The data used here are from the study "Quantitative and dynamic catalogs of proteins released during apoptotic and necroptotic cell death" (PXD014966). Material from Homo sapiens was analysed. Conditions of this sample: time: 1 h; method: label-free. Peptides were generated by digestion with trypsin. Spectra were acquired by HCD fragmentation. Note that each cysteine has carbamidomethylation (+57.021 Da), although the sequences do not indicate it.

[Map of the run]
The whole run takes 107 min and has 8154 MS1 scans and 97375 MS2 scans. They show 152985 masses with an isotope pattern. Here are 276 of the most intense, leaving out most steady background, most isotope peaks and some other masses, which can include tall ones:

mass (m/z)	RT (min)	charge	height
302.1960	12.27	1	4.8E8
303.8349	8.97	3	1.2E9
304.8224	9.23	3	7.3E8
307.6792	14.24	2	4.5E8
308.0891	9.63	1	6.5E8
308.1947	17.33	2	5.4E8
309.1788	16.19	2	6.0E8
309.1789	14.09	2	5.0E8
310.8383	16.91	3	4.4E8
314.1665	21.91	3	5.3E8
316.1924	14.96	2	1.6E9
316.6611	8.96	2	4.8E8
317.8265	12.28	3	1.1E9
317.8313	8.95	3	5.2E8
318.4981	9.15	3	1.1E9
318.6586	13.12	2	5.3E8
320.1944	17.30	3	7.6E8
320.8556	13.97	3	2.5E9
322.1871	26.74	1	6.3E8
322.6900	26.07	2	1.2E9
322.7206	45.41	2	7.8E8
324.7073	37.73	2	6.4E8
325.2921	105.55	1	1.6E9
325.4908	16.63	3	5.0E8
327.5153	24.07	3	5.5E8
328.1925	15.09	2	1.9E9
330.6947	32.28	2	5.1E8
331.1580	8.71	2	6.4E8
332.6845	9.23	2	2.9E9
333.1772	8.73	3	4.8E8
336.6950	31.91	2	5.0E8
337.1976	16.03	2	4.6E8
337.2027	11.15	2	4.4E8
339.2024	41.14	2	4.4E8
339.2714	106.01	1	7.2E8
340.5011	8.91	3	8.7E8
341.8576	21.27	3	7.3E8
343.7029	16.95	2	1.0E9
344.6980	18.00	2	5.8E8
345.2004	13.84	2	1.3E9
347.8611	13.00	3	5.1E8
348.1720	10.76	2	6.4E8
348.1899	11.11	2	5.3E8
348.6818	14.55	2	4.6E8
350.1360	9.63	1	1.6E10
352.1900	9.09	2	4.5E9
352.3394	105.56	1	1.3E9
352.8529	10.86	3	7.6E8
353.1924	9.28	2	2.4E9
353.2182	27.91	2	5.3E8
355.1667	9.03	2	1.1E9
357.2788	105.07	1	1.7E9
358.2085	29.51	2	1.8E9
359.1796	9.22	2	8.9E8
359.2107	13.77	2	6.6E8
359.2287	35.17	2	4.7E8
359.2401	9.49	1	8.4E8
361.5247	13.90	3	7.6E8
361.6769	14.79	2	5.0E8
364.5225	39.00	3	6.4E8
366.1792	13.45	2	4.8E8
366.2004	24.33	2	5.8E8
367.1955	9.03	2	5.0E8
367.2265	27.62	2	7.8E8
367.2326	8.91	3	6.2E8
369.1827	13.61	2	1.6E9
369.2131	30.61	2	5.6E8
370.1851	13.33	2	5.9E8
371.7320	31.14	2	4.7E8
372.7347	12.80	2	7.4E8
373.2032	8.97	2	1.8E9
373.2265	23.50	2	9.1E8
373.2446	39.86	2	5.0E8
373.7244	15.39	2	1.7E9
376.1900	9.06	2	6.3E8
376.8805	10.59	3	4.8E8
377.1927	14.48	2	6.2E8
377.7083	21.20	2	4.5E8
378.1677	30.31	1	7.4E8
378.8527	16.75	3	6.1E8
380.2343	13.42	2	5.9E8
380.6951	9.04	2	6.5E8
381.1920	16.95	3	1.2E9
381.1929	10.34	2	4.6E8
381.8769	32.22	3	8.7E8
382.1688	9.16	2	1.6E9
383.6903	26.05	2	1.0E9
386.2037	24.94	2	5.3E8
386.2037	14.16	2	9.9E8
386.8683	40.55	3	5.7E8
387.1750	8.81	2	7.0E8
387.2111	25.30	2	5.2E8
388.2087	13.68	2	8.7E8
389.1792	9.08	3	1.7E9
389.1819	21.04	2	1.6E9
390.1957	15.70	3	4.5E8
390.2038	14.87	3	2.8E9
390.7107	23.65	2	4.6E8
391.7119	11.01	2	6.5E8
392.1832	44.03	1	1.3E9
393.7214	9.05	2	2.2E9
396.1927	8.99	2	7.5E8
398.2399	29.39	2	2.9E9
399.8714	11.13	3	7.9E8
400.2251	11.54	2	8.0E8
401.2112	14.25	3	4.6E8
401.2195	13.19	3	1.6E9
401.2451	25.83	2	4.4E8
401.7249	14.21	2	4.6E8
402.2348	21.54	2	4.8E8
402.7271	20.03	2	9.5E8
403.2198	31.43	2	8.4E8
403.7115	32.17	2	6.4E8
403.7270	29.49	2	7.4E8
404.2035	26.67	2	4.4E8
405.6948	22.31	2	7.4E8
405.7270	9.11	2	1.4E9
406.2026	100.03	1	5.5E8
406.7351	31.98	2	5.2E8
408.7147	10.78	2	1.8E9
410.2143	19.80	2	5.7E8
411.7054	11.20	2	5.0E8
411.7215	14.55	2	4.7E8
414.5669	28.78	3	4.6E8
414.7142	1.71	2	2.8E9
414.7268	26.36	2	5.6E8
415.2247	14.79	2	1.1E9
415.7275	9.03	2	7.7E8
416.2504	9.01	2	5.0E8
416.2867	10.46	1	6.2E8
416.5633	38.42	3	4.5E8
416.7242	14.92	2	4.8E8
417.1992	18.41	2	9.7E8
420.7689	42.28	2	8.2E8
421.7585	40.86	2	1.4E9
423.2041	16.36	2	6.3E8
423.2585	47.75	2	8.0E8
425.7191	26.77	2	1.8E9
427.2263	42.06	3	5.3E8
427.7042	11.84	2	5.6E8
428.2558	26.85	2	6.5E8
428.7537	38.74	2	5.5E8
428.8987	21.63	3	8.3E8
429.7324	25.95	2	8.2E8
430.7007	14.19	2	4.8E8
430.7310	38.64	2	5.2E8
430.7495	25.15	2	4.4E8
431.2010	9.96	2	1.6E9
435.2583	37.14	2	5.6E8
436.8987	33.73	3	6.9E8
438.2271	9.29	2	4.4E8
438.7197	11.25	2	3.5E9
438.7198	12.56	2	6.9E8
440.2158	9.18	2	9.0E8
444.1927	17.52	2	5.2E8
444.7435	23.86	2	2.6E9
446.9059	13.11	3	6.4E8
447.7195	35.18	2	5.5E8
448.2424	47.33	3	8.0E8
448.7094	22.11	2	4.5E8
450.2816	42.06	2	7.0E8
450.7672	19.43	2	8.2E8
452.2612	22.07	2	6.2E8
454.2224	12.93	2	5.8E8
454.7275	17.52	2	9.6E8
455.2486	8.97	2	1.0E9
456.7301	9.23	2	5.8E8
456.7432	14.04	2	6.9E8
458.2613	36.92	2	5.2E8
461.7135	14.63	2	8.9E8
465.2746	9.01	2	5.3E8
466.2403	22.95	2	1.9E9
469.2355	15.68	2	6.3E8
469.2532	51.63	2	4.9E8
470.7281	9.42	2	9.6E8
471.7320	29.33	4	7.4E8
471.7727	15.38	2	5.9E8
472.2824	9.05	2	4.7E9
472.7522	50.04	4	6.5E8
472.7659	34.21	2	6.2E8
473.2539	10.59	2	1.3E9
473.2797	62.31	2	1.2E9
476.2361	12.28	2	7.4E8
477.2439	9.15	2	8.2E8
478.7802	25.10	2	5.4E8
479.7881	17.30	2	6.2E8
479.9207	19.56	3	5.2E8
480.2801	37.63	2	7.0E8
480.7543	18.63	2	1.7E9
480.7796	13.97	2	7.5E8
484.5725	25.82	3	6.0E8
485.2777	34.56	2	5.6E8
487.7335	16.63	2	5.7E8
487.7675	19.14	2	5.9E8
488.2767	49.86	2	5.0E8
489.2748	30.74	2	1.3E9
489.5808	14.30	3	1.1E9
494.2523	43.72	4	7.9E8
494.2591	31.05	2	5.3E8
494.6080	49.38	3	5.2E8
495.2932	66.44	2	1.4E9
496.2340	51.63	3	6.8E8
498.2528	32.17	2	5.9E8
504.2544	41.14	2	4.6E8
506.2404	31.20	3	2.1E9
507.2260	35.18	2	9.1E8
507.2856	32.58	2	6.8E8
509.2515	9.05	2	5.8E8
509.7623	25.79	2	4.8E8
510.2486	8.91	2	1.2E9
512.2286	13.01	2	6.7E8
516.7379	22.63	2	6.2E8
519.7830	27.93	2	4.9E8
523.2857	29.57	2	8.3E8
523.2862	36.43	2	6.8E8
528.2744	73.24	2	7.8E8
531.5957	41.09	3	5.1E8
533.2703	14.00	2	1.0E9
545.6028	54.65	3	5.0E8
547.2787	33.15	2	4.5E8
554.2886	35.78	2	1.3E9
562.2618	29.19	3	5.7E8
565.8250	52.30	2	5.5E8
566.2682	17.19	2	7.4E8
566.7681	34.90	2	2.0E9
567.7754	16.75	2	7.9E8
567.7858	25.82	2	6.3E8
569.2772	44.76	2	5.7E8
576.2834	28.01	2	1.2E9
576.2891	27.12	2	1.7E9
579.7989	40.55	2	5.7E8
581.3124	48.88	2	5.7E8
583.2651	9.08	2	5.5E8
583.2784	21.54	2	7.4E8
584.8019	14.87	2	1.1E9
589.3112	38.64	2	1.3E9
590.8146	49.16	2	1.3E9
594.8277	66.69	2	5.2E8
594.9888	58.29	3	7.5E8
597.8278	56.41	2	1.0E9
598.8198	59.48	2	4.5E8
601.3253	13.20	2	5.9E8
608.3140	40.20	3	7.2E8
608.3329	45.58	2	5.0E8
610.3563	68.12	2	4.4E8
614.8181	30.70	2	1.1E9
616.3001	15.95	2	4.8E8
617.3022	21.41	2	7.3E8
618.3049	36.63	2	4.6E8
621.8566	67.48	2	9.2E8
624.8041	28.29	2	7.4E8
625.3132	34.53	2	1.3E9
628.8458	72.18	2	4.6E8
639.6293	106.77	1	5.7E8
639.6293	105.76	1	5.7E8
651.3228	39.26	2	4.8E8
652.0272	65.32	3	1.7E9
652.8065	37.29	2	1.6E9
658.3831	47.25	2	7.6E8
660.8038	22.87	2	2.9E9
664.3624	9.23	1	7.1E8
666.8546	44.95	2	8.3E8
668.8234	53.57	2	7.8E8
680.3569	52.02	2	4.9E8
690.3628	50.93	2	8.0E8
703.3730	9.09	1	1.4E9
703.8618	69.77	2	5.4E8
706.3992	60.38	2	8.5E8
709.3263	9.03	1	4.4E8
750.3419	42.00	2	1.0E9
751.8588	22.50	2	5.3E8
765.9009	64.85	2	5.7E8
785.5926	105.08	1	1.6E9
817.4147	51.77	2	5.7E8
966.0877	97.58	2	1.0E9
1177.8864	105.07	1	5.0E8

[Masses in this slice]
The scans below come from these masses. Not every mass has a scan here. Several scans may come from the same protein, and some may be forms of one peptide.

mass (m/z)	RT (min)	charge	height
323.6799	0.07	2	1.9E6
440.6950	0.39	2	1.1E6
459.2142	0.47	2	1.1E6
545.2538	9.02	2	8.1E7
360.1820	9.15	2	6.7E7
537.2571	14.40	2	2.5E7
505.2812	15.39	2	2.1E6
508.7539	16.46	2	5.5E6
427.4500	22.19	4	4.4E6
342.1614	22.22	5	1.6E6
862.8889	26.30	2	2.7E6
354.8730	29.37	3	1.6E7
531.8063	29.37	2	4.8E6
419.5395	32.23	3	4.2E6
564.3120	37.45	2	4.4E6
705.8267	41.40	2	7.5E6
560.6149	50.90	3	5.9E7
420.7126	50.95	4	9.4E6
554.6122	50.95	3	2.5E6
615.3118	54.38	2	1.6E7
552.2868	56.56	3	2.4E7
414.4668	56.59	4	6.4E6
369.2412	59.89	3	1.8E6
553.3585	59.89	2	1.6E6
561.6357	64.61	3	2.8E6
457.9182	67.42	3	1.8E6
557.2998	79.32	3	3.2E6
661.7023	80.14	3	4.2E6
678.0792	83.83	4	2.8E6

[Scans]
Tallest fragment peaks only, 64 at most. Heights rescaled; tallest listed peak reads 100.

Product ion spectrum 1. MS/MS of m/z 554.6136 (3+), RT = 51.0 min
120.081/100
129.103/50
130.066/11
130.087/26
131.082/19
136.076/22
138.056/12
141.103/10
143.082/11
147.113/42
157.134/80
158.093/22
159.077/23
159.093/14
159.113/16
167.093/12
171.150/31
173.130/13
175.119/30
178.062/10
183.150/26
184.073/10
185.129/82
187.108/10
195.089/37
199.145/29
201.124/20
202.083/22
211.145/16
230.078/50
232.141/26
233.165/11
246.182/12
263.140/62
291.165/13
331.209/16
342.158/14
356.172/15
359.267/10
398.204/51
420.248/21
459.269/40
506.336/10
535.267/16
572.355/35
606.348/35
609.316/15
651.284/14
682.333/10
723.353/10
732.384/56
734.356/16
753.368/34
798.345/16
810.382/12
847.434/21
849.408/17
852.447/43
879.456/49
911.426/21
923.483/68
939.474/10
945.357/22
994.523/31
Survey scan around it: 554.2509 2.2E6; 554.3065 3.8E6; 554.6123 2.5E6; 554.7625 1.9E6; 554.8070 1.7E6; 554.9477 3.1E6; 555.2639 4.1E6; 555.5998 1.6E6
Interpretation: GHFGPINSVAFHPD[-18.0106]GK (0.85); something else (0.15)
Annotation:
- 120.081: Imm-F
- 129.103: y1-H2O
- 130.087: y1-NH3
- 147.113: y1
- 167.093: a2
- 187.108: y2-NH3
- 195.089: b2
- 342.158: b3
- 356.172: int(AFH)
- 398.204: y4
- 535.267: y5
- 609.316: b6
- 682.333: y6
- 723.353: b7
- 753.368: y7
- 810.382: b8
- 852.447: y8
- 939.474: y9

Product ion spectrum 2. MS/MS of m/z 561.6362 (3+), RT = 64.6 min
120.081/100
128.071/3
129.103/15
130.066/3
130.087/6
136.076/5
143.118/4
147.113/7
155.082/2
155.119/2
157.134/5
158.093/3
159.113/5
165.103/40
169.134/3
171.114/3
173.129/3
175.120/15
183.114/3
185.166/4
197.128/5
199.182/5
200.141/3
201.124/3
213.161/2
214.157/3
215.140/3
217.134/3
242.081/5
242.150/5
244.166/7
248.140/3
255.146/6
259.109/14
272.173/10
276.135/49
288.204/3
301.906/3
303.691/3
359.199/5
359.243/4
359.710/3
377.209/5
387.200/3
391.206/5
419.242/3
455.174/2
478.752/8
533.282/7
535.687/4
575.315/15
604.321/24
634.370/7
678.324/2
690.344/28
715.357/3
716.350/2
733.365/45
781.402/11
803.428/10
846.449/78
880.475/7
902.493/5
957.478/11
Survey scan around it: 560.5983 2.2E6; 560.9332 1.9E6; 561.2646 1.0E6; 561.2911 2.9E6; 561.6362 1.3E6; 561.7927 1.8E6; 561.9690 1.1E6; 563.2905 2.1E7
Interpretation: GVLHQVM[+15.9949]VLDSEALR (0.99)
Annotation:
- 129.103: a2
- 158.093: y1-NH3
- 175.120: y1
- 288.204: y2
- 359.243: y3
- 391.206: b7^2
- 575.315: y5
- 634.370: b6
- 690.344: y6
- 781.402: b7
- 803.428: y7
- 880.475: b8
- 902.493: y8
Another precursor seems to contribute: FQIEANFPR (2+, m/z 561.29): y2 272.173, b2 276.135, y3 419.242, y4 533.282, y5 604.321, y6 733.365, y7 846.449

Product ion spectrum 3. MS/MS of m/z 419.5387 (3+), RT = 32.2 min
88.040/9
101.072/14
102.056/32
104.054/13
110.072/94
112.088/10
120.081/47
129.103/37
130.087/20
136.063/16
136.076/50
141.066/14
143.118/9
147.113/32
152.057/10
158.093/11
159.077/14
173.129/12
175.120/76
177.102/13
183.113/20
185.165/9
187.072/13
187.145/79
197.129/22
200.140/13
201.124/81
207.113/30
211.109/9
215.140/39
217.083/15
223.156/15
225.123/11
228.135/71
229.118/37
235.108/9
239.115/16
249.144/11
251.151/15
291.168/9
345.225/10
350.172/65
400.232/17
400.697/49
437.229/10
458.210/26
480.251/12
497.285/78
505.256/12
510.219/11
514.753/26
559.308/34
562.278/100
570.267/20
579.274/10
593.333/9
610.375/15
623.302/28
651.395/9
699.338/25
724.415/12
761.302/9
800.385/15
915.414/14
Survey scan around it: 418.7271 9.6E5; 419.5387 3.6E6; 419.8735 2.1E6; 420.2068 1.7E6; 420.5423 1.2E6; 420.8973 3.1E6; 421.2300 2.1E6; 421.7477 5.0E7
Interpretation: VELDTHGCGLR (0.99)
Annotation:
- 88.040: Imm-D
- 102.056: Imm-E
- 110.072: Imm-H
- 112.088: Imm-R-NH3
- 158.093: y1-NH3
- 175.120: y1
- 201.124: a2
- 211.109: b2-H2O
- 217.083: int(DT)
- 229.118: b2
- 239.115: int(TH)
- 345.225: y3
- 350.172: y6^2
- 400.697: y7^2
- 458.210: y8^2
- 505.256: y4
- 514.753: y9^2
- 562.278: y5
- 570.267: y10-H2O^2
- 579.274: y10^2
- 699.338: y6
- 800.385: y7
- 915.414: y8

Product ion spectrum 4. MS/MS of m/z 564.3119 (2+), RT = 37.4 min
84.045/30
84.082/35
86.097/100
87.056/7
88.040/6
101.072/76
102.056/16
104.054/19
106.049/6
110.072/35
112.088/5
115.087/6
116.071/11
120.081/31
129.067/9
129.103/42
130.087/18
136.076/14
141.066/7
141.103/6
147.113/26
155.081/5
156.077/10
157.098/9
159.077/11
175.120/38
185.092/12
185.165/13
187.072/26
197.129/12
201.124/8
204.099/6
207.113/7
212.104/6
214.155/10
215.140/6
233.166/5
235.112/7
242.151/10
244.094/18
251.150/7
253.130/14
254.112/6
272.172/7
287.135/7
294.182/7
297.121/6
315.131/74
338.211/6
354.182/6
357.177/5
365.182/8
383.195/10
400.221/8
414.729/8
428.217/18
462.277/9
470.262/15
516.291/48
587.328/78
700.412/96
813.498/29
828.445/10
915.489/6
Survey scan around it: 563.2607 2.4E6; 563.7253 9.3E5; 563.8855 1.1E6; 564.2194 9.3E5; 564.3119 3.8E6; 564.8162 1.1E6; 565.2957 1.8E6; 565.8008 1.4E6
Interpretation: ADQILAGNAVR (0.99)
Annotation:
- 84.045: Imm-Q-NH3
- 86.097: Imm-L/I
- 87.056: Imm-N
- 88.040: Imm-D
- 101.072: Imm-Q
- 112.088: Imm-R-NH3
- 129.067: int(AG)
- 159.077: a2
- 175.120: y1
- 187.072: b2
- 214.155: int(QI-CO)
- 242.151: int(QI)
- 244.094: int(DQ)
- 287.135: a3
- 297.121: b3-H2O
- 315.131: b3
- 357.177: int(DQI)
- 400.221: a4
- 428.217: b4
- 470.262: int(DQIL)
- 516.291: y5
- 587.328: y6
- 700.412: y7
- 813.498: y8

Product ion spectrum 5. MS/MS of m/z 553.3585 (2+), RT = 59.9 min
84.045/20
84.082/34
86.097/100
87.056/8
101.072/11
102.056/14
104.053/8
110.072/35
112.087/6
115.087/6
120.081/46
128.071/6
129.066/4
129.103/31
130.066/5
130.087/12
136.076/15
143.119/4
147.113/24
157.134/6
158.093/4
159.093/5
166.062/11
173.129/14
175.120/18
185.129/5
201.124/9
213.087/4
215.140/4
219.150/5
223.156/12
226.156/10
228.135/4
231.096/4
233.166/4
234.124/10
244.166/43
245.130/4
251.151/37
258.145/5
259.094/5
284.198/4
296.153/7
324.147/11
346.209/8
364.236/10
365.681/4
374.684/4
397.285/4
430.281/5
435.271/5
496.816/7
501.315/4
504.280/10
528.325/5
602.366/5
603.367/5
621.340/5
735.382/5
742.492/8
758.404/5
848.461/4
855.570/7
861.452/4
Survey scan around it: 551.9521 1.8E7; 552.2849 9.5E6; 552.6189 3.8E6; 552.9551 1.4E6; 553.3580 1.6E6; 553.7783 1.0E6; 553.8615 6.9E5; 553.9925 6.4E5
Interpretation: LHIVALIAQK (0.99)
Annotation:
- 84.045: Imm-Q-NH3
- 84.082: Imm-K-NH3
- 86.097: Imm-L/I
- 101.072: Imm-Q
- 110.072: Imm-H
- 129.103: y1-H2O
- 130.087: y1-NH3
- 147.113: y1
- 223.156: a2
- 251.151: b2
- 258.145: y2-NH3
- 284.198: int(IVA)
- 346.209: y3
- 364.236: b3
- 397.285: int(IVAL)
- 496.816: y9^2
- 855.570: y8

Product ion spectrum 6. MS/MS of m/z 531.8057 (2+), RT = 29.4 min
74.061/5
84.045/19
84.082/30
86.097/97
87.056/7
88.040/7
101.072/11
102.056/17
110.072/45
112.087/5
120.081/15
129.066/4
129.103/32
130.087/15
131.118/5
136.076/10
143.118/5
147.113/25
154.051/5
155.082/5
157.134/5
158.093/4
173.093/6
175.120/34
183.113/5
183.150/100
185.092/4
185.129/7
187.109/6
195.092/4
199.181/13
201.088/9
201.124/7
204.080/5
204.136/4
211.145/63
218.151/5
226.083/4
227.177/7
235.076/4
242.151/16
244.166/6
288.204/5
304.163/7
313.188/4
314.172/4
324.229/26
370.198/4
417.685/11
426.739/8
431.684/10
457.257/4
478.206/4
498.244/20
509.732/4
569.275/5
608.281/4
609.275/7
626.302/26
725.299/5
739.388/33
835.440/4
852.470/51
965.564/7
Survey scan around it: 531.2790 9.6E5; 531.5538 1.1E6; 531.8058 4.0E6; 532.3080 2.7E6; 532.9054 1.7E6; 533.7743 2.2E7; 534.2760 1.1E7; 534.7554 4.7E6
Interpretation: PILLQGHER (0.99)
Annotation:
- 84.045: Imm-E-H2O
- 86.097: Imm-L/I
- 101.072: Imm-Q
- 102.056: Imm-E
- 110.072: Imm-H
- 112.087: Imm-R-NH3
- 158.093: y1-NH3
- 175.120: y1
- 183.150: a2
- 199.181: int(IL-CO)
- 211.145: b2
- 227.177: int(IL)
- 242.151: int(LQ)
- 304.163: y2
- 324.229: b3
- 370.198: y6^2
- 426.739: y7^2
- 498.244: y4
- 609.275: y5-NH3
- 626.302: y5
- 739.388: y6
- 835.440: y7-NH3
- 852.470: y7
- 965.564: y8

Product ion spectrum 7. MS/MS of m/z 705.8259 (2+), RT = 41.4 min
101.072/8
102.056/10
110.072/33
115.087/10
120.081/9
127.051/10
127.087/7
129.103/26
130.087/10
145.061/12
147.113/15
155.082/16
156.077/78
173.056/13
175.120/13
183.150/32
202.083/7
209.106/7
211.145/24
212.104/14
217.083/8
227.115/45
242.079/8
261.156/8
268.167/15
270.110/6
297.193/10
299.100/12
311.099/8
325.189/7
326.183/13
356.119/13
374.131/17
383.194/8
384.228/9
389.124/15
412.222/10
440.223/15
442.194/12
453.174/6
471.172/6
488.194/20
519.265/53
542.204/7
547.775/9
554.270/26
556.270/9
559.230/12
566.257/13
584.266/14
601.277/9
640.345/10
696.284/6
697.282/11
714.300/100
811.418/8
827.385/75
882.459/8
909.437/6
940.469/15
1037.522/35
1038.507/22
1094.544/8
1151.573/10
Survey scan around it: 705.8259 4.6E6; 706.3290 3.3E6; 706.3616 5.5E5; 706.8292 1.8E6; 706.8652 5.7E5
Interpretation: GDSGGPLLCNNVAH (0.99)
Annotation:
- 110.072: Imm-H
- 127.087: int(GP-CO)
- 145.061: a2
- 155.082: int(GP)
- 156.077: y1
- 173.056: b2
- 183.150: int(PL-CO)
- 202.083: int(SGG)
- 209.106: y2-H2O
- 211.145: int(PL)
- 212.104: int(GGP)
- 227.115: y2
- 242.079: b3-H2O
- 268.167: int(GPL)
- 299.100: b4-H2O
- 325.189: int(GGPL)
- 326.183: y3
- 356.119: b5-H2O
- 374.131: b5
- 389.124: int(CNN)
- 440.223: y4
- 453.174: b6-H2O
- 488.194: int(CNNV)
- 519.265: y9^2
- 547.775: y10^2
- 554.270: y5
- 556.270: a7
- 566.257: b7-H2O
- 584.266: b7
- 714.300: y6
- 827.385: y7
- 940.469: y8
- 1037.522: y9
- 1094.544: y10
- 1151.573: y11

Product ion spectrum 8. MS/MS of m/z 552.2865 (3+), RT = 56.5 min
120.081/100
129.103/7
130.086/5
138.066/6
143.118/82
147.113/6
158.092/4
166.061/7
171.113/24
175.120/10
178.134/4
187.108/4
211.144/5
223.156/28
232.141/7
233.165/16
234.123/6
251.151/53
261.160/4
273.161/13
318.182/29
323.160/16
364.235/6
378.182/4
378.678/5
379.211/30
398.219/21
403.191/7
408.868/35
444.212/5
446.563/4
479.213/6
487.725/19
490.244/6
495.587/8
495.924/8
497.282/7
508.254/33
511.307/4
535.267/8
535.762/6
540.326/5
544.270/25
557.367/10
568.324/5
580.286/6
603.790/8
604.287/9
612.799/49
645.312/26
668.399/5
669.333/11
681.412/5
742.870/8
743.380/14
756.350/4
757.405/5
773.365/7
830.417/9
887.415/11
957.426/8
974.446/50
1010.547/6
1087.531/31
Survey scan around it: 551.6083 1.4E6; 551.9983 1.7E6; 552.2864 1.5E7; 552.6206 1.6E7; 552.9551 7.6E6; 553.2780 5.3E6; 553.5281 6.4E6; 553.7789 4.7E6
Interpretation: GIFLHLSNQHEFGR (0.99)
Annotation:
- 120.081: Imm-F
- 143.118: a2
- 158.092: y1-NH3
- 171.113: b2
- 175.120: y1
- 223.156: int(LH-CO)
- 232.141: y2
- 233.165: int(IF-CO)
- 251.151: int(LH)
- 261.160: int(IF)
- 318.182: b3
- 323.160: y5^2
- 364.235: int(LHL)
- 378.182: y6-H2O^2
- 378.678: y6-NH3^2
- 379.211: y3
- 398.219: int(FLH)
- 444.212: y7^2
- 446.563: y11^3
- 479.213: y8-NH3^2
- 487.725: y8^2
- 490.244: y4-H2O
- 495.587: y12^3
- 495.924: y12^3 isotope
- 508.254: y4
- 511.307: int(IFLH)
- 535.267: y9-H2O^2
- 535.762: y9-NH3^2
- 544.270: y9^2
- 568.324: b5
- 603.790: y10-H2O^2
- 604.287: y10-NH3^2
- 612.799: y10^2
- 645.312: y5
- 681.412: b6
- 742.870: y12^2
- 756.350: y6-NH3
- 773.365: y6
- 887.415: y7
- 957.426: y8-NH3
- 974.446: y8
- 1010.547: b9
- 1087.531: y9

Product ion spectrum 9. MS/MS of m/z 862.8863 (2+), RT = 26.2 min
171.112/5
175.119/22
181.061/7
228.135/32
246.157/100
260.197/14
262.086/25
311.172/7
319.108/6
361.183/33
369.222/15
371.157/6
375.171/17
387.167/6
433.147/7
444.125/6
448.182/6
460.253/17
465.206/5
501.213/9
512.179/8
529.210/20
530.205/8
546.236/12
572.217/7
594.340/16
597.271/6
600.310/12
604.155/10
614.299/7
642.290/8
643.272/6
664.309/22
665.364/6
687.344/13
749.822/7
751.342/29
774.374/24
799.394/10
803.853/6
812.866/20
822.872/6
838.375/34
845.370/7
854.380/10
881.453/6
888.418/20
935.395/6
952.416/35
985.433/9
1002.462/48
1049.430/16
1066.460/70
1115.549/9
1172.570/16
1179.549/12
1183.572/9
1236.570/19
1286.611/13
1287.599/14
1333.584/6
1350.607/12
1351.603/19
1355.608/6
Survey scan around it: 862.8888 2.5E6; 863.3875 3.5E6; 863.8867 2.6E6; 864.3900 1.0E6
Interpretation: INM[+15.9949]NGINNSSGM[+15.9949]VDAR (0.99)
Annotation:
- 171.112: int(GI)
- 175.119: y1
- 228.135: b2
- 246.157: y2
- 262.086: int(NM[+15.9949])
- 311.172: b3-CH4SO
- 319.108: int(M[+15.9949]NG)
- 361.183: y3
- 375.171: b3
- 433.147: int(NM[+15.9949]NG)
- 460.253: y4
- 529.210: b5-NH3
- 546.236: b5
- 600.310: y6-CH4SO
- 642.290: b6-NH3
- 664.309: y6
- 687.344: y7-CH4SO
- 751.342: y7
- 774.374: y8-CH4SO
- 838.375: y8
- 854.380: precursor-NH3^2
- 888.418: y9-CH4SO
- 935.395: y9-NH3
- 952.416: y9
- 1002.462: y10-CH4SO
- 1049.430: y10-NH3
- 1066.460: y10
- 1115.549: y11-CH4SO
- 1172.570: y12-CH4SO
- 1179.549: y11
- 1236.570: y12
- 1286.611: y13-CH4SO
- 1333.584: y13-NH3
- 1350.607: y13
- 1351.603: y13 isotope

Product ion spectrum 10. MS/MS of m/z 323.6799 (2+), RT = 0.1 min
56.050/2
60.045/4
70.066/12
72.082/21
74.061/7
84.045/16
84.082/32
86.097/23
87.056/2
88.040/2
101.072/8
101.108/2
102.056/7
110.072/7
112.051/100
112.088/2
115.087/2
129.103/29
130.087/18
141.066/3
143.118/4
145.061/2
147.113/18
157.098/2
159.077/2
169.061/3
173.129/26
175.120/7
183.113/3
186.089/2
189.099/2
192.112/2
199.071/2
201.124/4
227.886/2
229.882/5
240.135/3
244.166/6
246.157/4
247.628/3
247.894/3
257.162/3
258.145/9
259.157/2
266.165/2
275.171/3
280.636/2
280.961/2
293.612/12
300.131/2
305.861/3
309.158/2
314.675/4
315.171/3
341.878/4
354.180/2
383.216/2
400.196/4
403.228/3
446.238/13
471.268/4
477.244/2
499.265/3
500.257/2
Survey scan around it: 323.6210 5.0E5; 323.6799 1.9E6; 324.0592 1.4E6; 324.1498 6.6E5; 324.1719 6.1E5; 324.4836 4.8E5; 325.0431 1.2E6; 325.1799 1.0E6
Interpretation: TVGGGQK (0.95)
Annotation:
- 72.082: Imm-V
- 74.061: a1
- 84.045: Imm-Q-NH3
- 84.082: Imm-K-NH3
- 101.072: Imm-Q
- 101.108: Imm-K
- 129.103: y1-H2O
- 130.087: y1-NH3
- 147.113: y1
- 173.129: a2
- 183.113: b2-H2O
- 201.124: b2
- 240.135: b3-H2O
- 257.162: y2-H2O
- 258.145: b3
- 275.171: y2
- 300.131: int(GGGQ)
- 314.675: precursor-H2O^2
- 315.171: b4
- 354.180: b5-H2O
- 446.238: y5

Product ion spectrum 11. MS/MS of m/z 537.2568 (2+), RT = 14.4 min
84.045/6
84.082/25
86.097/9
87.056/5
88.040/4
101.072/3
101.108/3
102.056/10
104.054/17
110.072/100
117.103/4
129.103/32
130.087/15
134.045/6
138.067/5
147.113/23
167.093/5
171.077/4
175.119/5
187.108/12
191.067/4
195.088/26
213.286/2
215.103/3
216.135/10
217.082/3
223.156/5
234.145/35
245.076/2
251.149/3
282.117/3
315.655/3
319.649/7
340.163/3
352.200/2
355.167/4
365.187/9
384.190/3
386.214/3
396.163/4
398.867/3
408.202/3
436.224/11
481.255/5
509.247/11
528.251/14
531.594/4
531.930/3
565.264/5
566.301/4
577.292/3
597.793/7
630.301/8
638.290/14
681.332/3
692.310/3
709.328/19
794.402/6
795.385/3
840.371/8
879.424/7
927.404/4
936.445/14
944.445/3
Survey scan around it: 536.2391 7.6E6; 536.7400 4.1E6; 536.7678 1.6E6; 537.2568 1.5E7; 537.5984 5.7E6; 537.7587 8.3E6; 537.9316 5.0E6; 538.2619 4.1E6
Interpretation: HGSNIEAMSK (0.99)
Annotation:
- 84.045: Imm-E-H2O
- 84.082: Imm-K-NH3
- 86.097: Imm-L/I
- 87.056: Imm-N
- 101.108: Imm-K
- 102.056: Imm-E
- 104.054: Imm-M
- 110.072: Imm-H
- 129.103: y1-H2O
- 130.087: y1-NH3
- 147.113: y1
- 167.093: a2
- 195.088: b2
- 216.135: y2-H2O
- 234.145: y2
- 282.117: b3
- 319.649: b6^2
- 355.167: b7^2
- 365.187: y3
- 396.163: b4
- 436.224: y4
- 481.255: a5
- 509.247: b5
- 528.251: precursor-H2O^2
- 565.264: y5
- 638.290: b6
- 681.332: a7
- 709.328: b7
- 840.371: b8
- 879.424: y8
- 927.404: b9
- 936.445: y9

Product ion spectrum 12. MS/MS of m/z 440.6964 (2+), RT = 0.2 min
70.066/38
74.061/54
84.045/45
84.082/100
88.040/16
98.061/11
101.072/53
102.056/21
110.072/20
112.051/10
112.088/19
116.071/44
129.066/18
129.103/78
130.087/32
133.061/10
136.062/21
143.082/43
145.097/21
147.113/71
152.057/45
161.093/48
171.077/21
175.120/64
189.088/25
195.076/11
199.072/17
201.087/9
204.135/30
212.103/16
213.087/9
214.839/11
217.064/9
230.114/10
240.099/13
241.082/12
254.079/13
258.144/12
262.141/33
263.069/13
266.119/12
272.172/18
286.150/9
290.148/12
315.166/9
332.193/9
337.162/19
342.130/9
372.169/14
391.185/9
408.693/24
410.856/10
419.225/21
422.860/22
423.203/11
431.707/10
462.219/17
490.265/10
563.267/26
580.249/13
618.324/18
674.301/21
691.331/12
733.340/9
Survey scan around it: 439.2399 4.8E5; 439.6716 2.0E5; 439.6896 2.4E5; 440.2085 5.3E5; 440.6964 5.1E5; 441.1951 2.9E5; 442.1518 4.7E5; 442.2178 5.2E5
Interpretation: M[+15.9949]DGAASQGK (0.99)
Annotation:
- 84.045: Imm-Q-NH3
- 84.082: Imm-K-NH3
- 88.040: Imm-D
- 101.072: Imm-Q
- 129.103: y1-H2O
- 130.087: y1-NH3
- 147.113: y1
- 199.072: b2-CH4SO
- 204.135: y2
- 263.069: b2
- 315.166: y3-NH3
- 332.193: y3
- 419.225: y4
- 490.265: y5
- 618.324: y7
- 733.340: y8

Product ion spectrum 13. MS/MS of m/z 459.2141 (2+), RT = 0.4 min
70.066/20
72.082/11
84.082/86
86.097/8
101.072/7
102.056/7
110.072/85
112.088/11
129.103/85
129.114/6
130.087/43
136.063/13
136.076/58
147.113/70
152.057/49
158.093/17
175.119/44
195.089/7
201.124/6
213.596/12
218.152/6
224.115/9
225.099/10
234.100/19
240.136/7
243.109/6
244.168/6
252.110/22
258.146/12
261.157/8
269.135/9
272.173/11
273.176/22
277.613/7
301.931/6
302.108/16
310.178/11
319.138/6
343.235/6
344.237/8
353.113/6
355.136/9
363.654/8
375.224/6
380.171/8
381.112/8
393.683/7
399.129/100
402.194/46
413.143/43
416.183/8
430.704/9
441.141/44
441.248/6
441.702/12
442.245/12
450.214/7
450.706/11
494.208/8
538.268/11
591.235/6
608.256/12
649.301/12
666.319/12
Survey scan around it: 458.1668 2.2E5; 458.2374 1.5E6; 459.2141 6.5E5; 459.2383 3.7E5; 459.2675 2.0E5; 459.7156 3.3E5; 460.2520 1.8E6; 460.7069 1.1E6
Interpretation: GGHQNNYK (0.99)
Annotation:
- 84.082: Imm-K-NH3
- 101.072: Imm-Q
- 110.072: Imm-H
- 129.103: y1-H2O
- 130.087: y1-NH3
- 136.076: Imm-Y
- 147.113: y1
- 224.115: a3
- 234.100: b3-H2O
- 252.110: b3
- 310.178: y2
- 380.171: b4
- 393.683: y6-NH3^2
- 402.194: y6^2
- 430.704: y7^2
- 450.214: precursor-H2O^2
- 450.706: precursor-NH3^2
- 494.208: b5
- 538.268: y4
- 591.235: b6-NH3
- 608.256: b6
- 649.301: y5-NH3
- 666.319: y5

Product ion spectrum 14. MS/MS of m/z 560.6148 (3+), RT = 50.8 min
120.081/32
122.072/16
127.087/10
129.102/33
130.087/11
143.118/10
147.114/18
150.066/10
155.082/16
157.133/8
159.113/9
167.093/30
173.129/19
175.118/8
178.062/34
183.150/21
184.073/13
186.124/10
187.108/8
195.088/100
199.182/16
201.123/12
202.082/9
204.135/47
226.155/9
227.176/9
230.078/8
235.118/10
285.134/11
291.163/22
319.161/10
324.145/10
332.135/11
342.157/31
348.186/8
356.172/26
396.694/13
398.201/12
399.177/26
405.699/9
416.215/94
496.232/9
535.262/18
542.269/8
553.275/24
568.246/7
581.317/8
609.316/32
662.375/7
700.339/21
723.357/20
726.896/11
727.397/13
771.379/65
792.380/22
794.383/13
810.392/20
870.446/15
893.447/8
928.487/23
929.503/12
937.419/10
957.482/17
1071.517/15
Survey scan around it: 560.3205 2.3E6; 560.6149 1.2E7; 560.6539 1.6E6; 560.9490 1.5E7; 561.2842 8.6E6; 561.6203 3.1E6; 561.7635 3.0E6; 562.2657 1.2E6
Relative to scan 1, the neutral mass is about 18.00 Da heavier. The peaks in common include scan 1's b2, b3, b6, b7, b8 and y1. Moved by the same mass: that scan's y4 to 416.215, y5 to 553.275, y6 to 700.339, y7 to 771.379, y8 to 870.446.
Interpretation: GHFGPINSVAFHPDGK (0.99)
Annotation:
- 120.081: Imm-F
- 127.087: int(GP-CO)
- 129.102: y1-H2O
- 130.087: y1-NH3
- 147.114: y1
- 155.082: int(GP)
- 167.093: a2
- 184.073: int(NS-H2O)
- 186.124: y2-H2O
- 187.108: y2-NH3
- 195.088: b2
- 202.082: int(NS)
- 204.135: y2
- 235.118: int(HP)
- 285.134: int(HF)
- 319.161: y3
- 324.145: b3-H2O
- 342.157: b3
- 356.172: int(AFH)
- 396.694: b8-H2O^2
- 398.201: y4-H2O
- 399.177: b4
- 405.699: b8^2
- 416.215: y4
- 496.232: b5
- 535.262: y5-H2O
- 553.275: y5
- 581.317: a6
- 609.316: b6
- 700.339: y6
- 723.357: b7
- 771.379: y7
- 792.380: b8-H2O
- 810.392: b8
- 870.446: y8
- 957.482: y9
- 1071.517: y10

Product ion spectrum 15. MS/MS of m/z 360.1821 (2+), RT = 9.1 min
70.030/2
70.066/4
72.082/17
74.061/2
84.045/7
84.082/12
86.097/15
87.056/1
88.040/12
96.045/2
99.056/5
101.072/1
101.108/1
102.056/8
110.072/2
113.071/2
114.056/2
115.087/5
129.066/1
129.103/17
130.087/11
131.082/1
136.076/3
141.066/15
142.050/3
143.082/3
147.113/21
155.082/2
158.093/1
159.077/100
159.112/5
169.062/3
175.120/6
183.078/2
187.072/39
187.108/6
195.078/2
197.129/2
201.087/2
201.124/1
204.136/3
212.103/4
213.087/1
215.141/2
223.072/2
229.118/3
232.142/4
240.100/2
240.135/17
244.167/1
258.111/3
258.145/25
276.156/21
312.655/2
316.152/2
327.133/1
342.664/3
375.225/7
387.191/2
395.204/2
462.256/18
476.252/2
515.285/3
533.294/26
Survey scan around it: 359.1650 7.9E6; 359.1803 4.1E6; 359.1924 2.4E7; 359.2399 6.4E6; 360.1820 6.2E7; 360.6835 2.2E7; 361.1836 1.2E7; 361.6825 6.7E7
Interpretation: DAASVEK (0.95)
Annotation:
- 72.082: Imm-V
- 84.045: Imm-E-H2O
- 84.082: Imm-K-NH3
- 88.040: a1
- 101.108: Imm-K
- 102.056: Imm-E
- 115.087: int(AA-CO)
- 129.103: y1-H2O
- 130.087: y1-NH3
- 143.082: int(AA)
- 147.113: y1
- 159.077: a2
- 159.112: int(SV-CO)
- 169.062: b2-H2O
- 187.072: b2
- 187.108: int(SV)
- 201.124: int(VE-CO)
- 229.118: int(VE)
- 240.100: b3-H2O
- 258.111: b3
- 258.145: y2-H2O
- 276.156: y2
- 316.152: int(SVE)
- 327.133: b4-H2O
- 375.225: y3
- 387.191: int(ASVE)
- 462.256: y4
- 515.285: y5-H2O
- 533.294: y5

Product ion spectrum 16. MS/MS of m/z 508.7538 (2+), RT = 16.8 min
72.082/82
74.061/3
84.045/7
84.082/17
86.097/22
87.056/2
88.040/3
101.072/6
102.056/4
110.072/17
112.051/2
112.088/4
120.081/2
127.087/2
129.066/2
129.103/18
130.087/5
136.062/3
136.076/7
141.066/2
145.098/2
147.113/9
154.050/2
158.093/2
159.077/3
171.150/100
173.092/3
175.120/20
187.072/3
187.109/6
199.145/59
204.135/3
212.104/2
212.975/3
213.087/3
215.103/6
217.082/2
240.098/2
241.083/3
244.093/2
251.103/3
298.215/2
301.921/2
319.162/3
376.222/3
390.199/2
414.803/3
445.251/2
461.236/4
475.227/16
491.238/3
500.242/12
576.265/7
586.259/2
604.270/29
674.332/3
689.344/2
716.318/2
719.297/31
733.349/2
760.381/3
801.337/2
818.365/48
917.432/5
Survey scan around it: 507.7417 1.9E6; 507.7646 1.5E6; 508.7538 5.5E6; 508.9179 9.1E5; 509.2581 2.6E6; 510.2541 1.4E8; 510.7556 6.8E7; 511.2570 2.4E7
Interpretation: VVVDEGQDR (0.99)
Annotation:
- 72.082: Imm-V
- 84.045: Imm-E-H2O
- 88.040: Imm-D
- 101.072: Imm-Q
- 102.056: Imm-E
- 112.088: Imm-R-NH3
- 158.093: y1-NH3
- 159.077: int(EG-CO)
- 171.150: a2
- 175.120: y1
- 187.072: int(EG)
- 187.109: int(VD-CO)
- 199.145: b2
- 215.103: int(VD)
- 244.093: int(QD)
- 298.215: b3
- 475.227: y4
- 500.242: precursor-NH3^2
- 586.259: y5-H2O
- 604.270: y5
- 719.297: y6
- 801.337: y7-NH3
- 818.365: y7
- 917.432: y8

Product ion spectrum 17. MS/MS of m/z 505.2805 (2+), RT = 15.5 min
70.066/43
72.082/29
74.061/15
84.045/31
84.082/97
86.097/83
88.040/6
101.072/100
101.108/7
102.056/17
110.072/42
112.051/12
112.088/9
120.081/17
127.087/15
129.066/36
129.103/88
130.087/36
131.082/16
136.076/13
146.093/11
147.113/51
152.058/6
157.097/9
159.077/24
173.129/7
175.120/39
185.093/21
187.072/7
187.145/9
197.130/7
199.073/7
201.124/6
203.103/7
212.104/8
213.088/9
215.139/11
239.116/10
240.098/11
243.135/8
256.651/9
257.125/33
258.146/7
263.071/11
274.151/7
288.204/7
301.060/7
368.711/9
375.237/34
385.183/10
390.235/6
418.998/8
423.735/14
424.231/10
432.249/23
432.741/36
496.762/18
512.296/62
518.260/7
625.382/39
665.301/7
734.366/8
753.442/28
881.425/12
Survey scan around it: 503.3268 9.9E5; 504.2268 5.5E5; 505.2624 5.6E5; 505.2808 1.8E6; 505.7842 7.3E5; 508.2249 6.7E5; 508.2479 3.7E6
Interpretation: GAQQIHSIR (0.99)
Annotation:
- 84.045: Imm-Q-NH3
- 86.097: Imm-L/I
- 101.072: a2
- 110.072: Imm-H
- 112.088: Imm-R-NH3
- 129.066: b2
- 173.129: int(SI-CO)
- 175.120: y1
- 201.124: int(SI)
- 239.116: b3-H2O
- 240.098: b3-NH3
- 256.651: y4^2
- 257.125: b3
- 288.204: y2
- 368.711: y6-NH3^2
- 375.237: y3
- 385.183: b4
- 432.249: y7-H2O^2
- 432.741: y7-NH3^2
- 496.762: precursor-NH3^2
- 512.296: y4
- 625.382: y5
- 753.442: y6

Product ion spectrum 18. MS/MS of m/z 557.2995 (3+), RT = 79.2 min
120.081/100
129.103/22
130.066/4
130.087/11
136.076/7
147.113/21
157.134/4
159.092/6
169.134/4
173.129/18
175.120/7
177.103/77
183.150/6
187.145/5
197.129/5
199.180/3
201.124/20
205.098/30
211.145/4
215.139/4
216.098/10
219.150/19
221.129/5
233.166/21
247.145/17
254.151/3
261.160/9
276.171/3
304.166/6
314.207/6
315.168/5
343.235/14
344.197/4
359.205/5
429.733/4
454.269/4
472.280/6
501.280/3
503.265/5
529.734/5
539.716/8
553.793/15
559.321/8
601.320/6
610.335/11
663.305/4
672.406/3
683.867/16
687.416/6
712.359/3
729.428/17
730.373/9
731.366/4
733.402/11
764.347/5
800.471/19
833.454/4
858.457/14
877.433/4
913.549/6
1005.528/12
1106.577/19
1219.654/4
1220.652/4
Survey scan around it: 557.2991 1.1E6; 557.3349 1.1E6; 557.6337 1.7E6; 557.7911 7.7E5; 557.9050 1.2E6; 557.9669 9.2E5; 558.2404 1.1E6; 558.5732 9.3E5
Interpretation: GFVFITFKEEEPVK (0.99)
Annotation:
- 120.081: Imm-F
- 129.103: y1-H2O
- 130.087: y1-NH3
- 147.113: y1
- 169.134: int(PV-CO)
- 177.103: a2
- 187.145: int(IT-CO)
- 197.129: int(PV)
- 205.098: b2
- 215.139: int(IT)
- 219.150: int(FV-CO)
- 233.166: int(FI-CO)
- 247.145: int(FV)
- 261.160: int(FI)
- 276.171: a3
- 304.166: b3
- 343.235: y3
- 429.733: y7^2
- 454.269: y4-H2O
- 472.280: y4
- 503.265: y8^2
- 553.793: y9^2
- 601.320: y5
- 610.335: y10^2
- 683.867: y11^2
- 712.359: y6-H2O
- 733.402: y12^2
- 858.457: y7
- 1005.528: y8
- 1106.577: y9
- 1219.654: y10
- 1220.652: y10 isotope
Another precursor seems to contribute: SLLAGLSLPSR (2+, m/z 557.34): y1 175.120, b2 201.124, b3 314.207, y3 359.205, y5 559.321, y6 672.406, y7 729.428, y9 913.549

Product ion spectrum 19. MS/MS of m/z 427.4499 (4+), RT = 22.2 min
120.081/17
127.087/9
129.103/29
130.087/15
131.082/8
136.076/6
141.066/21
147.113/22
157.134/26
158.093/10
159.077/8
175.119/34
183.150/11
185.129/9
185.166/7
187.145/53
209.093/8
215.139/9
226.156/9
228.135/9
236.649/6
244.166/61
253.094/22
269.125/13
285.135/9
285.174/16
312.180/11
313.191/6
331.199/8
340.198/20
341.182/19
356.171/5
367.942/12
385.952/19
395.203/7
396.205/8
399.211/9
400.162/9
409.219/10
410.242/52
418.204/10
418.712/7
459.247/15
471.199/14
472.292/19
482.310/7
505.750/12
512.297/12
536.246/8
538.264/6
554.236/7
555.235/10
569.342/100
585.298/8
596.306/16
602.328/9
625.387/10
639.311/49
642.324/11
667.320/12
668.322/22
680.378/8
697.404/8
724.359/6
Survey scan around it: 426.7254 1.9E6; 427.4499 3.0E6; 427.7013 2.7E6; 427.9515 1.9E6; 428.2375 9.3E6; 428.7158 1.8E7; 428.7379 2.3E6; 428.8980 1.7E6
Interpretation: AFHDPESAQQHFHR (0.90)
Annotation:
- 120.081: Imm-F
- 158.093: y1-NH3
- 175.119: y1
- 312.180: y2
- 356.171: b3
- 418.204: y6-NH3^2
- 459.247: y3
- 471.199: b4
- 505.750: y8^2
- 596.306: y4
- 724.359: y5

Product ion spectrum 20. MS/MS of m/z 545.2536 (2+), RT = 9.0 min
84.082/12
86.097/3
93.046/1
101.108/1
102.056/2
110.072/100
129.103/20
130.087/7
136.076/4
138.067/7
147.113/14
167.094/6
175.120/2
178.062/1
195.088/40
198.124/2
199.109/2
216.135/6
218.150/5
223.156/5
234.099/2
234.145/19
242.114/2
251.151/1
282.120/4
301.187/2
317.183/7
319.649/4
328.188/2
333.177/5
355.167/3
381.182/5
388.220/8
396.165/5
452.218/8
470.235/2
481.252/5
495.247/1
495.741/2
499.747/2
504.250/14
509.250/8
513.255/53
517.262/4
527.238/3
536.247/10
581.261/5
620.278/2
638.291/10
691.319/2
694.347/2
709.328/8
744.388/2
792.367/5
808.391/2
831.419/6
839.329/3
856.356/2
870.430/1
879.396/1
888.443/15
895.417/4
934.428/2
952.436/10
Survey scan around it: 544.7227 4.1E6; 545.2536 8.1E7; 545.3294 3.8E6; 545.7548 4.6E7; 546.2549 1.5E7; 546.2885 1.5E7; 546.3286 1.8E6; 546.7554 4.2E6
Compared with scan 11, this peptide measures about 15.99 Da heavier. Shared peaks include scan 11's b4, b5, b6, b6^2, b7, b7^2, y1 and y2. Moved by the same mass: that scan's b8 to 856.356, y3 to 381.182, y4 to 452.218, y5 to 581.261, y8 to 895.417.
Interpretation: HGSNIEAM[+15.9949]SK (0.99)
Annotation:
- 84.082: Imm-K-NH3
- 86.097: Imm-L/I
- 101.108: Imm-K
- 102.056: Imm-E
- 110.072: Imm-H
- 129.103: y1-H2O
- 130.087: y1-NH3
- 147.113: y1
- 167.094: a2
- 195.088: b2
- 216.135: y2-H2O
- 234.145: y2
- 282.120: b3
- 317.183: y3-CH4SO
- 319.649: b6^2
- 355.167: b7^2
- 381.182: y3
- 388.220: y4-CH4SO
- 396.165: b4
- 452.218: y4
- 481.252: a5
- 509.250: b5
- 513.255: precursor-CH4SO^2
- 517.262: y5-CH4SO
- 536.247: precursor-H2O^2
- 581.261: y5
- 620.278: b6-H2O
- 638.291: b6
- 691.319: b7-H2O
- 694.347: y6
- 709.328: b7
- 744.388: y7-CH4SO
- 792.367: b8-CH4SO
- 808.391: y7
- 831.419: y8-CH4SO
- 839.329: b8-NH3
- 856.356: b8
- 879.396: b9-CH4SO
- 888.443: y9-CH4SO
- 895.417: y8
- 934.428: y9-H2O
- 952.436: y9

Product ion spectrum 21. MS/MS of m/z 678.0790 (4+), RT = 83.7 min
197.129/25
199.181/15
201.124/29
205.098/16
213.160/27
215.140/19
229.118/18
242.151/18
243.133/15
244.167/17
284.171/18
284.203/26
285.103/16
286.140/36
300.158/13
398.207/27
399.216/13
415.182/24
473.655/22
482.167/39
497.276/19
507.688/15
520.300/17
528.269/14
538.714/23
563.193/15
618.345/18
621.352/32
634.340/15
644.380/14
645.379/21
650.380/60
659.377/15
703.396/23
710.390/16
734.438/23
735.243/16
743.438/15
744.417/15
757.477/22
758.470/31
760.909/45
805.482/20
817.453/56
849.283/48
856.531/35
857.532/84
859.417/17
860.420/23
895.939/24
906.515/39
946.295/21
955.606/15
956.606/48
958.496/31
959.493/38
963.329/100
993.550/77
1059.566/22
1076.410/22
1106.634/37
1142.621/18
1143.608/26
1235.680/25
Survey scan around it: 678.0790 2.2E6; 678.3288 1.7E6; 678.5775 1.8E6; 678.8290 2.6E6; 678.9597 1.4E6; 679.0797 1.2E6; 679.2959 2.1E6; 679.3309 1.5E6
Interpretation: M[+15.9949]HDYDGNNLLDGLELSTAITHVHK (0.99)
Annotation:
- 197.129: int(IT-H2O)
- 201.124: int(LS)
- 215.140: int(IT)
- 229.118: int(LD)
- 243.133: int(LE)
- 284.171: y2
- 285.103: b2
- 286.140: int(LDG)
- 300.158: int(GLE)
- 415.182: int(DGLE)
- 473.655: b8-NH3^2
- 482.167: b8^2
- 497.276: y9^2
- 520.300: y4
- 538.714: b9^2
- 563.193: b4
- 618.345: y11^2
- 621.352: y5
- 703.396: y13^2
- 734.438: y6
- 735.243: b6
- 760.909: y14^2
- 817.453: y15^2
- 849.283: b7
- 906.515: y8
- 946.295: b8-NH3
- 963.329: b8
- 993.550: y9
- 1076.410: b9
- 1106.634: y10
- 1235.680: y11

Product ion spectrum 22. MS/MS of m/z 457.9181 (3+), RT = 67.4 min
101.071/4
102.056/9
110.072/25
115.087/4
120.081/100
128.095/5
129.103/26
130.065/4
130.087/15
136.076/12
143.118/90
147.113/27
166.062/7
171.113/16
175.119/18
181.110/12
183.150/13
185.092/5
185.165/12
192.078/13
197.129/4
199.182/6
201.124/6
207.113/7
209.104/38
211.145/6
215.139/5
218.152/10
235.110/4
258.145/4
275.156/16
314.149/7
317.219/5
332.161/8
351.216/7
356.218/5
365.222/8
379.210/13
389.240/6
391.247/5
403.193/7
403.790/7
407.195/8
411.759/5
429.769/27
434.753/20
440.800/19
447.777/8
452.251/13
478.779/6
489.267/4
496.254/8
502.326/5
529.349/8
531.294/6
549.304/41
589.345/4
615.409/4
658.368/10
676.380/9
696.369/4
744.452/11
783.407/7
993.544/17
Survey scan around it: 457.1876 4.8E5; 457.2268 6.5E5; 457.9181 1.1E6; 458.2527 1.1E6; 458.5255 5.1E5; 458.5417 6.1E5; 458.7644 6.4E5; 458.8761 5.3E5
Interpretation: GIAHPISFPSFAK (0.99)
Annotation:
- 110.072: Imm-H
- 120.081: Imm-F
- 129.103: y1-H2O
- 130.087: y1-NH3
- 143.118: a2
- 147.113: y1
- 171.113: b2
- 181.110: int(AH-CO)
- 183.150: int(PI-CO)
- 185.092: int(PS)
- 201.124: y2-NH3
- 207.113: int(SF-CO)
- 209.104: int(AH)
- 211.145: int(PI)
- 218.152: y2
- 235.110: int(SF)
- 275.156: y5^2
- 314.149: int(SFP-H2O)
- 332.161: int(SFP)
- 351.216: a4
- 365.222: y3
- 379.210: b4
- 452.251: y4
- 531.294: y5-H2O
- 549.304: y5
- 589.345: b6
- 658.368: b7-H2O
- 676.380: b7
- 696.369: y6
- 783.407: y7
- 993.544: y9

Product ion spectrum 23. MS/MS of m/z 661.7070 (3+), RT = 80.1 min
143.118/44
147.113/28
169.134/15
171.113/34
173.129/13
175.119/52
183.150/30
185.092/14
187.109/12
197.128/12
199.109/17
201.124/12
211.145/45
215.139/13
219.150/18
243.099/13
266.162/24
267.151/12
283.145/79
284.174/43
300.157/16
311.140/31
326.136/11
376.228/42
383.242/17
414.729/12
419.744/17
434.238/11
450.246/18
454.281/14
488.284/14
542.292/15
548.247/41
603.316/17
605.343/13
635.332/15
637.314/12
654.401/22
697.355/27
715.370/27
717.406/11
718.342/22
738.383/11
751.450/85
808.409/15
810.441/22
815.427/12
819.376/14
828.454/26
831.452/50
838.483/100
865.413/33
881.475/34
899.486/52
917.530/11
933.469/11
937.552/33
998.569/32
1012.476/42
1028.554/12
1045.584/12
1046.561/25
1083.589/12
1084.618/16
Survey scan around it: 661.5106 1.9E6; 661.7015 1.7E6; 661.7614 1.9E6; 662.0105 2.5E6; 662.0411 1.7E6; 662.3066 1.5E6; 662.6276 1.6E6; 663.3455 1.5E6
Interpretation: TPLSTGGTLAFVSPSLAVHK (0.90)
Annotation:
- 147.113: y1
- 171.113: a2
- 173.129: int(LS-CO)
- 183.150: int(PL-CO)
- 185.092: int(SP)
- 187.109: int(VS)
- 197.128: int(TL-H2O)
- 199.109: b2
- 201.124: int(LS)
- 211.145: int(PL)
- 215.139: int(TL)
- 266.162: y2-H2O
- 267.151: y2-NH3
- 284.174: y2
- 376.228: y7^2
- 383.242: y3
- 419.744: y8^2
- 454.281: y4
- 605.343: int(PSLAVH)
- 654.401: y6
- 697.355: b8-H2O
- 715.370: b8
- 751.450: y7
- 810.441: b9-H2O
- 828.454: b9
- 838.483: y8
- 881.475: b10-H2O
- 899.486: b10
- 937.552: y9
- 1028.554: b11-H2O
- 1046.561: b11
- 1084.618: y10

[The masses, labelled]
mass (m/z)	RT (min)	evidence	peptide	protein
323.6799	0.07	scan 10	TVGGGQK	PLOD3
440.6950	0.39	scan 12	M[+15.9949]DGAASQGK	RHEB
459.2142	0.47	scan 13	GGHQNNYK	HNRNPAB
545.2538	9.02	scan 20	HGSNIEAM[+15.9949]SK	ACAT2
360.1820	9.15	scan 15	DAASVEK	HNRNPAB
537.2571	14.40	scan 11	HGSNIEAMSK	ACAT2
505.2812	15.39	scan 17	GAQQIHSIR	GATAD2A
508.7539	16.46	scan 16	VVVDEGQDR	SLC38A10
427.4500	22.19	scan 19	AFHDPESAQQHFHR	ZNF451
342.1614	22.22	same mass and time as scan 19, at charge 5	AFHDPESAQQHFHR	ZNF451
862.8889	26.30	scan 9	INM[+15.9949]NGINNSSGM[+15.9949]VDAR	UBE2V2
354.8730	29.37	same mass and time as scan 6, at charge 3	PILLQGHER	EIF3I
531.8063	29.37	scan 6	PILLQGHER	EIF3I
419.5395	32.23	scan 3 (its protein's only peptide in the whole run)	VELDTHGCGLR	VPS11 (rests on one peptide)
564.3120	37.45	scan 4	ADQILAGNAVR	BYSL
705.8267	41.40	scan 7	GDSGGPLLCNNVAH	CTSG
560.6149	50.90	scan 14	GHFGPINSVAFHPDGK	EIF3I
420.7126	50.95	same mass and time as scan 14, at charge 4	GHFGPINSVAFHPDGK	EIF3I
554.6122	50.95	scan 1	GHFGPINSVAFHPD[-18.0106]GK	EIF3I
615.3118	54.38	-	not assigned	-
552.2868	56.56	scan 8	GIFLHLSNQHEFGR	PLOD3
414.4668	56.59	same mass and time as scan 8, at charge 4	GIFLHLSNQHEFGR	PLOD3
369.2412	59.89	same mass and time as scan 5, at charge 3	LHIVALIAQK	CKAP5
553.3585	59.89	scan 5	LHIVALIAQK	CKAP5
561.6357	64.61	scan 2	GVLHQVM[+15.9949]VLDSEALR	DNAJC11
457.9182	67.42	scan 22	GIAHPISFPSFAK	ZNF451
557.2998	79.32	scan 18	GFVFITFKEEEPVK	HNRNPAB
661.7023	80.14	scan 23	TPLSTGGTLAFVSPSLAVHK	GATAD2A
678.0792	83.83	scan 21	M[+15.9949]HDYDGNNLLDGLELSTAITHVHK	MCFD2

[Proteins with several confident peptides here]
- Scans 1, 6 and 14: 2 peptides of Eukaryotic translation initiation factor 3 subunit I (EIF3I, Q13347). These scans cover residues 3-11 and 283-298 of its 325 residues.
- Scans 8 and 10: 2 peptides of Multifunctional procollagen lysine hydroxylase and glycosyltransferase LH3 (PLOD3, O60568). These scans cover residues 83-89 and 501-514 of its 738 residues.
- Scans 13, 15 and 18: 3 peptides of Heterogeneous nuclear ribonucleoprotein A/B (HNRNPAB, Q99729). These scans cover residues 119-125, 196-209 and 323-330 of its 332 residues.
- Scans 17 and 23: 2 peptides of Transcriptional repressor p66-alpha (GATAD2A, Q86YP4). These scans cover residues 250-258 and 586-605 of its 633 residues.
- Scans 19 and 22: 2 peptides of E3 SUMO-protein ligase ZNF451 (ZNF451, Q9Y4E5). These scans cover residues 289-301 and 797-810 of its 1061 residues.